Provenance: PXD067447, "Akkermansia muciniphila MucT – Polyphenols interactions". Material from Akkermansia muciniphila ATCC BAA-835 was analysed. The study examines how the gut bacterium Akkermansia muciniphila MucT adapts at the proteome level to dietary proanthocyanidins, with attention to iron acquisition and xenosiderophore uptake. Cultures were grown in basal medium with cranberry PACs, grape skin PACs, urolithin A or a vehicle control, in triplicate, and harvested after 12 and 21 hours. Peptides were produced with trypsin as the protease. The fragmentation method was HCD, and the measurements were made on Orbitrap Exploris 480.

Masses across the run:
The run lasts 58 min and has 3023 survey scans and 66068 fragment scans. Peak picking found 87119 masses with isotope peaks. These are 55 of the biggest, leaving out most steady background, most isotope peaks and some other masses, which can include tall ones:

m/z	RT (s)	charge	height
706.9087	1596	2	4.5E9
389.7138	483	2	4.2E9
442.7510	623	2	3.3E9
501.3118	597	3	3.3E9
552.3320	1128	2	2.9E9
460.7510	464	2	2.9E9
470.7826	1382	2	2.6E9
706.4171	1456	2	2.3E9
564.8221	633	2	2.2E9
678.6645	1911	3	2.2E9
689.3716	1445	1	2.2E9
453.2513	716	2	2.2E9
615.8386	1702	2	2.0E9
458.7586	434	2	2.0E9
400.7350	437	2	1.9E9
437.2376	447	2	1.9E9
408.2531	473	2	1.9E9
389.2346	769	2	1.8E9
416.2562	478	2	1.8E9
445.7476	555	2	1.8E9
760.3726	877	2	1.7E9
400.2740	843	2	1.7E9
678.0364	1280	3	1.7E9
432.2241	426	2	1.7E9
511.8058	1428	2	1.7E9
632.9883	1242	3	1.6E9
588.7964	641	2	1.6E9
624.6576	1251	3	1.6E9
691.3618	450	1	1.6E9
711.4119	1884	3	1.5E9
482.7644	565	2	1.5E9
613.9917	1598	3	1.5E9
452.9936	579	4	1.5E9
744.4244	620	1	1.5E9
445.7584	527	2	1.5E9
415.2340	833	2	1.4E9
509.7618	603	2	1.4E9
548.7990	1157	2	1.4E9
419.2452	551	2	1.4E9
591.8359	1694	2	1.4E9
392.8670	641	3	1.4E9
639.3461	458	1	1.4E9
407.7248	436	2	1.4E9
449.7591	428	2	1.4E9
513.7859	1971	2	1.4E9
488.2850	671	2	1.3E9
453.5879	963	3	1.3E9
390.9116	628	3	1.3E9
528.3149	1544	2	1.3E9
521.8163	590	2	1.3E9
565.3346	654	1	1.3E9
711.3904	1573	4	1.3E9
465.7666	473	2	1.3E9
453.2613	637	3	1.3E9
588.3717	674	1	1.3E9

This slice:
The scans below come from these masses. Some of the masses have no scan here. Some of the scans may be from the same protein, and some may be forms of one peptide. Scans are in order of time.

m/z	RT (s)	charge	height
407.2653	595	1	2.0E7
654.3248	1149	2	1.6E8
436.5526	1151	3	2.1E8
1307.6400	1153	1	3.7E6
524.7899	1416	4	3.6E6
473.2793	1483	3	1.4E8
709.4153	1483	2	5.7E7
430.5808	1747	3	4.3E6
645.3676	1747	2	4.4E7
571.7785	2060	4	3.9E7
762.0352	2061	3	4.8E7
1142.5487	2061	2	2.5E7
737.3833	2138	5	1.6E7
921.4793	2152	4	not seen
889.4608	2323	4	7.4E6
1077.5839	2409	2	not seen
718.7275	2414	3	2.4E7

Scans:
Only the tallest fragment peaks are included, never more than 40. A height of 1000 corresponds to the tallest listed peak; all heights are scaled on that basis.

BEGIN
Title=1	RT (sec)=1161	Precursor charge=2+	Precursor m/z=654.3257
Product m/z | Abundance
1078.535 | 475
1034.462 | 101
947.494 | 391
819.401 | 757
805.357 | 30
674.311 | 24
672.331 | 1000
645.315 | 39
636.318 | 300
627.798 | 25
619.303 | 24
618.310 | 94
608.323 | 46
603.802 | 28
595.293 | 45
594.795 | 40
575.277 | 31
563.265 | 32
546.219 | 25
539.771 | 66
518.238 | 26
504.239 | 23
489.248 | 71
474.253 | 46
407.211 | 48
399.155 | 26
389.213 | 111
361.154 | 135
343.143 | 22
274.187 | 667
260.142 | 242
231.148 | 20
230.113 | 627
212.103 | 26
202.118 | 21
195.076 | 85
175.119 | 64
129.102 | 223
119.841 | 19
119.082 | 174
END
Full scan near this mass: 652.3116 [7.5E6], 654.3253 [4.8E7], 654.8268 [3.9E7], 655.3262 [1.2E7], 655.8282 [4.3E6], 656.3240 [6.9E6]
Proposed peptide: TQMKFPADDVR (0.99)
Protein: beta-N-acetylhexosaminidase (Amuc_1032, B2UQX3)
Labelled peaks: 175.119 [y1] | 274.187 [y2] | 389.213 [y3] | 504.239 [y4] | 575.277 [y5] | 672.331 [y6] | 819.401 [y7] | 947.494 [y8] | 474.253 [y8^2] | 1078.535 [y9] | 539.771 [y9^2] | 603.802 [y10^2] | 230.113 [b2] | 361.154 [b3] | 489.248 [b4] | 636.318 [b5] | 1034.462 [b9] | 594.795 [y10-H2O^2] | 595.293 [y10-NH3^2] | 212.103 [b2-H2O] | 343.143 [b3-H2O] | 618.310 [b5-H2O] | 202.118 [a2] | 608.323 [a5] | 645.315 [parent-H2O^2] | 260.142 [int MK] | 407.211 [int MKF]

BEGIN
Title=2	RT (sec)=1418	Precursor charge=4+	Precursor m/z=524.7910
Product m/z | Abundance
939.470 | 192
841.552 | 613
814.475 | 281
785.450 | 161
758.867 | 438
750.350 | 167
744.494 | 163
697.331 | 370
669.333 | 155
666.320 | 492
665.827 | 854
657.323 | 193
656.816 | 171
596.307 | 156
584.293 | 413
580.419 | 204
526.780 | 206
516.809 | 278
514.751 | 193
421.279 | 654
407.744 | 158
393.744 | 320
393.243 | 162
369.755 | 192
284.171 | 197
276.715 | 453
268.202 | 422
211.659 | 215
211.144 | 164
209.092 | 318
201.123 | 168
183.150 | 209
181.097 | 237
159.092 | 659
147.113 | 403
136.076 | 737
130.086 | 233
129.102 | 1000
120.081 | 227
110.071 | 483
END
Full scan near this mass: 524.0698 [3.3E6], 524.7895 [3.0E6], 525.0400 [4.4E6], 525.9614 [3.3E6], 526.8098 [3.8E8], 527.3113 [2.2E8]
Proposed peptide: KKPILWYDINKSYYHK (0.99)
Protein: beta-N-acetylhexosaminidase (Amuc_1032, B2UQX3)
Labelled peaks: 147.113 [y1] | 284.171 [y2] | 697.331 [y5] | 939.470 [y7] | 526.780 [y8^2] | 584.293 [y9^2] | 665.827 [y10^2] | 758.867 [y11^2] | 129.102 [b2^2] | 580.419 [b5] | 130.086 [y1-NH3] | 656.816 [y10-H2O^2] | 750.350 [y11-NH3^2] | 183.150 [int PI-CO] | 211.144 [int PI] | 110.071 [Imm-H] | 136.076 [Imm-Y] | 159.092 [Imm-W] | 657.323 [y10-H2O^2 iso1]

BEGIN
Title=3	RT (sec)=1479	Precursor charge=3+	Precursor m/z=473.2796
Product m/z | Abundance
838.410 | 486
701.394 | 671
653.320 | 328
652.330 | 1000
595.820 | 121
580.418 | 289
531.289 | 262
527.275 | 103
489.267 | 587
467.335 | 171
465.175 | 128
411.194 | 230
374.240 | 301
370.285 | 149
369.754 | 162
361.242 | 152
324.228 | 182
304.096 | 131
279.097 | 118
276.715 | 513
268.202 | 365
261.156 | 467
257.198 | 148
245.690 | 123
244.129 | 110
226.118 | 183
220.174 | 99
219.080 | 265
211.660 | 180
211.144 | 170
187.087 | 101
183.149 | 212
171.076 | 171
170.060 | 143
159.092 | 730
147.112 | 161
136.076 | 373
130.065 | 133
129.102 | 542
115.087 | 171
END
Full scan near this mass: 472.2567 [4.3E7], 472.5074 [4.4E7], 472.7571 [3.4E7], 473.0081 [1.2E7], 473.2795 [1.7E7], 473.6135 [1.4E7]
Against scan 2, the neutral mass is about 678.32 Da lighter. Recurring here: scan 2's b2^2, b5 and y1. Shifted by that mass: that scan's y7 to 261.156 (y2 here).
Proposed peptide: KKPILWYDINK (0.99)
Protein: beta-N-acetylhexosaminidase (Amuc_1032, B2UQX3)
Labelled peaks: 147.112 [y1] | 261.156 [y2] | 374.240 [y3] | 489.267 [y4] | 652.330 [y5] | 838.410 [y6] | 257.198 [b2] | 129.102 [b2^2] | 467.335 [b4] | 580.418 [b5] | 244.129 [y2-NH3] | 411.194 [y6-NH3^2] | 183.149 [int PI-CO] | 211.144 [int PI] | 279.097 [int YD] | 324.228 [int PIL] | 465.175 [int WYD] | 136.076 [Imm-Y] | 159.092 [Imm-W]

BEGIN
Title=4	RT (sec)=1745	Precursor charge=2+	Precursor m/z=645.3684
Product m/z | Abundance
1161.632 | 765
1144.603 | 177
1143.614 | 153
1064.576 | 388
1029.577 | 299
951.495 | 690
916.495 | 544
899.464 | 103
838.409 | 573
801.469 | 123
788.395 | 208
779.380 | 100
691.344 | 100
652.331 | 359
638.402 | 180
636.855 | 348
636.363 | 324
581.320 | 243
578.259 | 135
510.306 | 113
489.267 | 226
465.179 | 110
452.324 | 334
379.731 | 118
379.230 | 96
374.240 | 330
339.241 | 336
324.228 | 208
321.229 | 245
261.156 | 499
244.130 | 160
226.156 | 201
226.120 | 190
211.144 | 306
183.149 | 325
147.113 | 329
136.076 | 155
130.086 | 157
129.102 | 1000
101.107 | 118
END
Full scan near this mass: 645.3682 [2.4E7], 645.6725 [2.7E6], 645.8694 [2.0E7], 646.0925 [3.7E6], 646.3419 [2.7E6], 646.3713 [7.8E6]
Relative to scan 3, the neutral mass is about 128.09 Da lighter. Recurring here: scan 3's y1, y2, y3, y4, y5 and y6. Moved by the same mass: scan 3's b4 to 339.241 (b3 here), b5 to 452.324 (b4 here).
Proposed peptide: KPILWYDINK (0.99)
Protein: beta-N-acetylhexosaminidase (Amuc_1032, B2UQX3)
Labelled peaks: 147.113 [y1] | 261.156 [y2] | 374.240 [y3] | 489.267 [y4] | 652.331 [y5] | 838.409 [y6] | 951.495 [y7] | 1064.576 [y8] | 1161.632 [y9] | 581.320 [y9^2] | 226.156 [b2] | 339.241 [b3] | 452.324 [b4] | 638.402 [b5] | 801.469 [b6] | 916.495 [b7] | 1029.577 [b8] | 1143.614 [b9] | 129.102 [y1-H2O] | 130.086 [y1-NH3] | 244.130 [y2-NH3] | 1144.603 [y9-NH3] | 321.229 [b3-H2O] | 899.464 [b7-NH3] | 101.107 [a1] | 636.363 [parent-H2O^2] | 636.855 [parent-NH3^2] | 183.149 [int PI-CO] | 211.144 [int PI] | 324.228 [int PIL] | 465.179 [int WYD] | 510.306 [int PILW] | 578.259 [int LWYD] | 788.395 [int PILWYD] | 136.076 [Imm-Y]

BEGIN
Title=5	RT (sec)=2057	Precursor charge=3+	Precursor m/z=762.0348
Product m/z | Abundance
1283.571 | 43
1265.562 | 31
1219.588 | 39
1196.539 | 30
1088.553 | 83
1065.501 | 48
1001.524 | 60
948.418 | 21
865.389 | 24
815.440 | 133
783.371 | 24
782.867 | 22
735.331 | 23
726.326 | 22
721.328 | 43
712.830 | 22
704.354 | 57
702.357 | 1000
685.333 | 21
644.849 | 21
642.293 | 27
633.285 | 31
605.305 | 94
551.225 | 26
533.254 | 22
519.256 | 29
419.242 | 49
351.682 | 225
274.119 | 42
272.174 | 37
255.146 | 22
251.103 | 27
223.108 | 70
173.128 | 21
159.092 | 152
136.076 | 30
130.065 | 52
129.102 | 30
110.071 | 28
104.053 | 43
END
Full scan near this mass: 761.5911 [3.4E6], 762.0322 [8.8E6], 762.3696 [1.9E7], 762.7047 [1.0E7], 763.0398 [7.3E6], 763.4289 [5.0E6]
Proposed peptide: SYYHKGETVMSWLPGEFPR (0.99)
Protein: beta-N-acetylhexosaminidase (Amuc_1032, B2UQX3)
Labelled peaks: 272.174 [y2] | 419.242 [y3] | 605.305 [y5] | 702.357 [y6] | 351.682 [y6^2] | 815.440 [y7] | 1001.524 [y8] | 1088.553 [y9] | 1219.588 [y10] | 251.103 [b2] | 551.225 [b4] | 865.389 [b7] | 1065.501 [b9] | 533.254 [b9^2] | 1196.539 [b10] | 1283.571 [b11] | 642.293 [b11^2] | 735.331 [b12^2] | 255.146 [y2-NH3] | 685.333 [y6-NH3] | 948.418 [b8-H2O] | 1265.562 [b11-H2O] | 633.285 [b11-H2O^2] | 726.326 [b12-H2O^2] | 782.867 [b13-H2O^2] | 223.108 [a2] | 274.119 [int SW] | 104.053 [Imm-M] | 110.071 [Imm-H] | 136.076 [Imm-Y] | 159.092 [Imm-W] | 783.371 [b13-H2O^2 iso1]

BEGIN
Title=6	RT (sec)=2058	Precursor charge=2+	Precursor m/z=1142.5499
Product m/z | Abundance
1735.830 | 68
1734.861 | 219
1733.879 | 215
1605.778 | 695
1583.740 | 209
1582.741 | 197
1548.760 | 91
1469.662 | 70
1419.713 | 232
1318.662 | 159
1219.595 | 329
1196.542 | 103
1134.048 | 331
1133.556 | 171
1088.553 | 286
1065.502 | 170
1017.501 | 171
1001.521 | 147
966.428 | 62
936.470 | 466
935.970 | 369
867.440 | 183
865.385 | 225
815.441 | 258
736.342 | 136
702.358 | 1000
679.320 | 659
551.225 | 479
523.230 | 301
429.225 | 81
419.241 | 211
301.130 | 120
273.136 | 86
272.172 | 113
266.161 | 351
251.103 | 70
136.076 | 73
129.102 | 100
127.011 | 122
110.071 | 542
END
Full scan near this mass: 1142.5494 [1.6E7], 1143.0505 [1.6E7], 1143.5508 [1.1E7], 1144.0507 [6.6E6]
Same neutral mass as scan 5, in a different charge state and at about the same time. The peaks in common include that scan's b10, y2, y3, y6, y7, y8, y9 and y10.
Proposed peptide: SYYHKGETVMSWLPGEFPR (0.99)
Protein: beta-N-acetylhexosaminidase (Amuc_1032, B2UQX3)
Labelled peaks: 272.172 [y2] | 419.241 [y3] | 702.358 [y6] | 815.441 [y7] | 1001.521 [y8] | 1088.553 [y9] | 1219.595 [y10] | 1318.662 [y11] | 1419.713 [y12] | 1548.760 [y13] | 1605.778 [y14] | 1733.879 [y15] | 867.440 [y15^2] | 935.970 [y16^2] | 1017.501 [y17^2] | 251.103 [b2] | 551.225 [b4] | 679.320 [b5] | 736.342 [b6] | 865.385 [b7] | 966.428 [b8] | 1065.502 [b9] | 1196.542 [b10] | 1469.662 [b12] | 1582.741 [b13] | 523.230 [a4] | 266.161 [int HK] | 273.136 [int YH-CO] | 301.130 [int YH] | 429.225 [int YHK] | 110.071 [Imm-H] | 136.076 [Imm-Y] | 936.470 [y16^2 iso1] | 1583.740 [b13 iso1]

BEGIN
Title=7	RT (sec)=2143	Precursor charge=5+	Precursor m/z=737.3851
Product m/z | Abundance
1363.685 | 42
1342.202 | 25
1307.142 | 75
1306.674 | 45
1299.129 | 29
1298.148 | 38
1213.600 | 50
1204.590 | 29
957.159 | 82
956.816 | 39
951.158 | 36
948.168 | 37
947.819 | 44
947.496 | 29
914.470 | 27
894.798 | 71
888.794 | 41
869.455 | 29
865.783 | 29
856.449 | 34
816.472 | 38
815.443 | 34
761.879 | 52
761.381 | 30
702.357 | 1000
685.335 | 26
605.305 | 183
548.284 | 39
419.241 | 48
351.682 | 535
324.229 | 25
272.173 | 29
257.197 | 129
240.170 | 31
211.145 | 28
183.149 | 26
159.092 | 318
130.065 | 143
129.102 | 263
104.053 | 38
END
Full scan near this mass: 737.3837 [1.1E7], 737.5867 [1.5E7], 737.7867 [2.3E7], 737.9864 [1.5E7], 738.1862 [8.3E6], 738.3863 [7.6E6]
Relative to scan 6, the neutral mass is about 1398.80 Da heavier. Shared peaks include scan 6's y2, y3, y6 and y7.
Proposed peptide: KKPILWYDINKSYYHKGETVMSWLPGEFPR (0.90)
Protein: beta-N-acetylhexosaminidase (Amuc_1032, B2UQX3)
Labelled peaks: 272.173 [y2] | 419.241 [y3] | 548.284 [y4] | 605.305 [y5] | 702.357 [y6] | 351.682 [y6^2] | 815.443 [y7] | 257.197 [b2] | 129.102 [b2^2] | 865.783 [b21^3] | 894.798 [b22^3] | 956.816 [b23^3] | 685.335 [y6-NH3] | 240.170 [b2-NH3] | 183.149 [int PI-CO] | 211.145 [int PI] | 324.229 [int PIL] | 104.053 [Imm-M] | 159.092 [Imm-W] | 957.159 [b23^3 iso1]

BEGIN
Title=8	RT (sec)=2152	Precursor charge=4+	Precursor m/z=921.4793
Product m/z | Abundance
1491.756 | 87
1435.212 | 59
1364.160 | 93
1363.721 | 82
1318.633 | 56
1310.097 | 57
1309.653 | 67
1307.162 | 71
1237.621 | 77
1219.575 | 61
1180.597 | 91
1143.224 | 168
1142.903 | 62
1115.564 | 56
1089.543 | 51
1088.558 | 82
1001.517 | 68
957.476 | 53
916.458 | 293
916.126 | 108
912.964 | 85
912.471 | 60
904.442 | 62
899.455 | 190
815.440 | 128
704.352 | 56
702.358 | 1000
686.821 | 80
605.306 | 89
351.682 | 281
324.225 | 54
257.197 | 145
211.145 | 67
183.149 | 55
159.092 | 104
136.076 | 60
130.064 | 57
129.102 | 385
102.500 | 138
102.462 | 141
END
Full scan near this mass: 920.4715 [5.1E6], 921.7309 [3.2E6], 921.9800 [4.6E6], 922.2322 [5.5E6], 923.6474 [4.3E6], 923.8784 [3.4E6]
The same neutral mass as scan 7, at another charge and at about the same time. Shared peaks include that scan's b2, b2^2, y5, y6, y6^2 and y7.
Proposed peptide: KKPILWYDINKSYYHKGETVMSWLPGEFPR (0.60); alternatively other (0.40)
Protein: beta-N-acetylhexosaminidase (Amuc_1032, B2UQX3), if the peptide is right
Labelled peaks: 605.306 [y5] | 702.358 [y6] | 351.682 [y6^2] | 815.440 [y7] | 1001.517 [y8] | 1088.558 [y9] | 1142.903 [y28^3] | 257.197 [b2] | 129.102 [b2^2] | 183.149 [int PI-CO] | 211.145 [int PI] | 324.225 [int PIL] | 136.076 [Imm-Y] | 159.092 [Imm-W]

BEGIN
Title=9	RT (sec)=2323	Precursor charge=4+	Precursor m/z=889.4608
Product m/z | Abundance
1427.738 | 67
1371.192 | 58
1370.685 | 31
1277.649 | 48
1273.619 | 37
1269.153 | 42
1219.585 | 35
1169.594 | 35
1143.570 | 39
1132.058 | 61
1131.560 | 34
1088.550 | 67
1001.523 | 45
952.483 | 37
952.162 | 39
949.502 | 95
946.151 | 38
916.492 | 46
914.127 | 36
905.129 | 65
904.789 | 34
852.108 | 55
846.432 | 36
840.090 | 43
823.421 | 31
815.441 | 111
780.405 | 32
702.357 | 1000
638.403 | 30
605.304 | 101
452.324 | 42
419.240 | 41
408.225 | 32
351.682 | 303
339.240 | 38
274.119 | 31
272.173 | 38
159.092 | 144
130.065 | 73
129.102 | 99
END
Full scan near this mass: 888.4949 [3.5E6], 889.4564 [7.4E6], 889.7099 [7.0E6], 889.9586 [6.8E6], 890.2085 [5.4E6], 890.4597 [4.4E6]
Compared with scan 7, this peptide measures about 128.08 Da lighter. Recurring here: scan 7's y2, y3, y5, y6, y6^2 and y7. Moved by the same mass, divided by the ion's charge: scan 7's b23^3 to 914.127 (b22^3 here).
Proposed peptide: KPILWYDINKSYYHKGETVMSWLPGEFPR (0.90)
Protein: beta-N-acetylhexosaminidase (Amuc_1032, B2UQX3)
Labelled peaks: 272.173 [y2] | 419.240 [y3] | 605.304 [y5] | 702.357 [y6] | 351.682 [y6^2] | 815.441 [y7] | 408.225 [y7^2] | 1001.523 [y8] | 1088.550 [y9] | 1219.585 [y10] | 339.240 [b3] | 452.324 [b4] | 638.403 [b5] | 916.492 [b7] | 1277.649 [b21^2] | 1370.685 [b22^2] | 914.127 [b22^3] | 274.119 [int SW] | 159.092 [Imm-W] | 1371.192 [b22^2 iso1]

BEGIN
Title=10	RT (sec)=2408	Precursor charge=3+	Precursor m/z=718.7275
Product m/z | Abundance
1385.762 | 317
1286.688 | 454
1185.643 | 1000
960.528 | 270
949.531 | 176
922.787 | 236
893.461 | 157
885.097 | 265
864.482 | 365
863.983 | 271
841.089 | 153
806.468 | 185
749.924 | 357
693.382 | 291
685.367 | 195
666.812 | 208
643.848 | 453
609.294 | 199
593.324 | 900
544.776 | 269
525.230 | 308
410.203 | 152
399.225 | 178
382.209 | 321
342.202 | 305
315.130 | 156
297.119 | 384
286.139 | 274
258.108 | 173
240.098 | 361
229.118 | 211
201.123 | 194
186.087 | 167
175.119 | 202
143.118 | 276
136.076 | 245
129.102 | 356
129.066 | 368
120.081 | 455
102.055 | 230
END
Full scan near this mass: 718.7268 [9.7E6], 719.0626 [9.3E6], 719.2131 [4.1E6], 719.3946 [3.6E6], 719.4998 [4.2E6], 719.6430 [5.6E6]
Proposed peptide: EQGIDLIVTPQFKYYLAR (0.99)
Protein: beta-N-acetylhexosaminidase (Amuc_1032, B2UQX3)
Labelled peaks: 175.119 [y1] | 685.367 [y5] | 960.528 [y7] | 1185.643 [y9] | 593.324 [y9^2] | 1286.688 [y10] | 643.848 [y10^2] | 1385.762 [y11] | 693.382 [y11^2] | 749.924 [y12^2] | 806.468 [y13^2] | 863.983 [y14^2] | 258.108 [b2] | 315.130 [b3] | 240.098 [b2-H2O] | 297.119 [b3-H2O] | 410.203 [b4-H2O] | 525.230 [b5-H2O] | 102.055 [a1] | 186.087 [int QG] | 201.123 [int VT] | 229.118 [int ID] | 286.139 [int GID] | 342.202 [int IDL] | 399.225 [int GIDL] | 120.081 [Imm-F] | 136.076 [Imm-Y] | 864.482 [y14^2 iso1]

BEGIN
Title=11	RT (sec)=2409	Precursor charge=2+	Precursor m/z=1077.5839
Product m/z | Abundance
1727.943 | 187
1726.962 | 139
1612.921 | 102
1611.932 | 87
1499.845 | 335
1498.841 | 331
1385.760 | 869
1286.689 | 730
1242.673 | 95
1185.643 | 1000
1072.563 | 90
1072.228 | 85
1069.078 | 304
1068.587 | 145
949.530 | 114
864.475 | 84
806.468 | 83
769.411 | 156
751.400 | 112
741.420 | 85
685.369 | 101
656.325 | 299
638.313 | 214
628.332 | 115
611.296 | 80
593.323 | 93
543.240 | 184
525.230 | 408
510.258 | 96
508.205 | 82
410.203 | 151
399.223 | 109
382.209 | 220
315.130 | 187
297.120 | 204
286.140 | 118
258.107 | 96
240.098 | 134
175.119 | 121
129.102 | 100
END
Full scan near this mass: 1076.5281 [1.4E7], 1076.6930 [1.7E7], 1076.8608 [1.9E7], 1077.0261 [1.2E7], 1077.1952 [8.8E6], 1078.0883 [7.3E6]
Same neutral mass as scan 10, in a different charge state and at about the same time. The peaks in common include that scan's b3, y1, y5, y9, y9^2, y10, y11 and y13^2.
Proposed peptide: EQGIDLIVTPQFKYYLAR (0.99)
Protein: beta-N-acetylhexosaminidase (Amuc_1032, B2UQX3)
Labelled peaks: 175.119 [y1] | 685.369 [y5] | 1185.643 [y9] | 593.323 [y9^2] | 1286.689 [y10] | 1385.760 [y11] | 1498.841 [y12] | 1611.932 [y13] | 806.468 [y13^2] | 1726.962 [y14] | 258.107 [b2] | 315.130 [b3] | 543.240 [b5] | 656.325 [b6] | 769.411 [b7] | 240.098 [b2-H2O] | 297.120 [b3-H2O] | 410.203 [b4-H2O] | 525.230 [b5-H2O] | 638.313 [b6-H2O] | 751.400 [b7-H2O] | 628.332 [a6] | 1068.587 [parent-H2O^2] | 1069.078 [parent-NH3^2] | 286.140 [int GID] | 399.223 [int GIDL] | 1499.845 [y12 iso1]

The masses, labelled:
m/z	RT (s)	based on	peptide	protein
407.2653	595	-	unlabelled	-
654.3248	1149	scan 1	TQMKFPADDVR	beta-N-acetylhexosaminidase (B2UQX3)
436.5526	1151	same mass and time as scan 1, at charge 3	TQMKFPADDVR	beta-N-acetylhexosaminidase (B2UQX3)
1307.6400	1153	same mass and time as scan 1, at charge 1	TQMKFPADDVR	beta-N-acetylhexosaminidase (B2UQX3)
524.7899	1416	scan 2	KKPILWYDINKSYYHK	beta-N-acetylhexosaminidase (B2UQX3)
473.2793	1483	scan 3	KKPILWYDINK	beta-N-acetylhexosaminidase (B2UQX3)
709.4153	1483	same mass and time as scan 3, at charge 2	KKPILWYDINK	beta-N-acetylhexosaminidase (B2UQX3)
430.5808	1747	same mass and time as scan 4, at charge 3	KPILWYDINK	beta-N-acetylhexosaminidase (B2UQX3)
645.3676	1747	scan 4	KPILWYDINK	beta-N-acetylhexosaminidase (B2UQX3)
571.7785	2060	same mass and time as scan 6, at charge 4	SYYHKGETVMSWLPGEFPR	beta-N-acetylhexosaminidase (B2UQX3)
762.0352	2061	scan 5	SYYHKGETVMSWLPGEFPR	beta-N-acetylhexosaminidase (B2UQX3)
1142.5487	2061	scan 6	SYYHKGETVMSWLPGEFPR	beta-N-acetylhexosaminidase (B2UQX3)
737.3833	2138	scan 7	KKPILWYDINKSYYHKGETVMSWLPGEFPR	beta-N-acetylhexosaminidase (B2UQX3)
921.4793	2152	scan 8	KKPILWYDINKSYYHKGETVMSWLPGEFPR (uncertain)	beta-N-acetylhexosaminidase (B2UQX3), if the peptide is right
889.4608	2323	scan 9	KPILWYDINKSYYHKGETVMSWLPGEFPR	beta-N-acetylhexosaminidase (B2UQX3)
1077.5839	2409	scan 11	EQGIDLIVTPQFKYYLAR	beta-N-acetylhexosaminidase (B2UQX3)
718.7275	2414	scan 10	EQGIDLIVTPQFKYYLAR	beta-N-acetylhexosaminidase (B2UQX3)

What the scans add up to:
- Scans 1, 2, 3, 4, 5, 6, 7, 9, 10 and 11: 8 peptides of beta-N-acetylhexosaminidase (Amuc_1032, B2UQX3). These scans cover residues 324-353 and 360-388 of its 518 residues. Scan 8 may belong here too.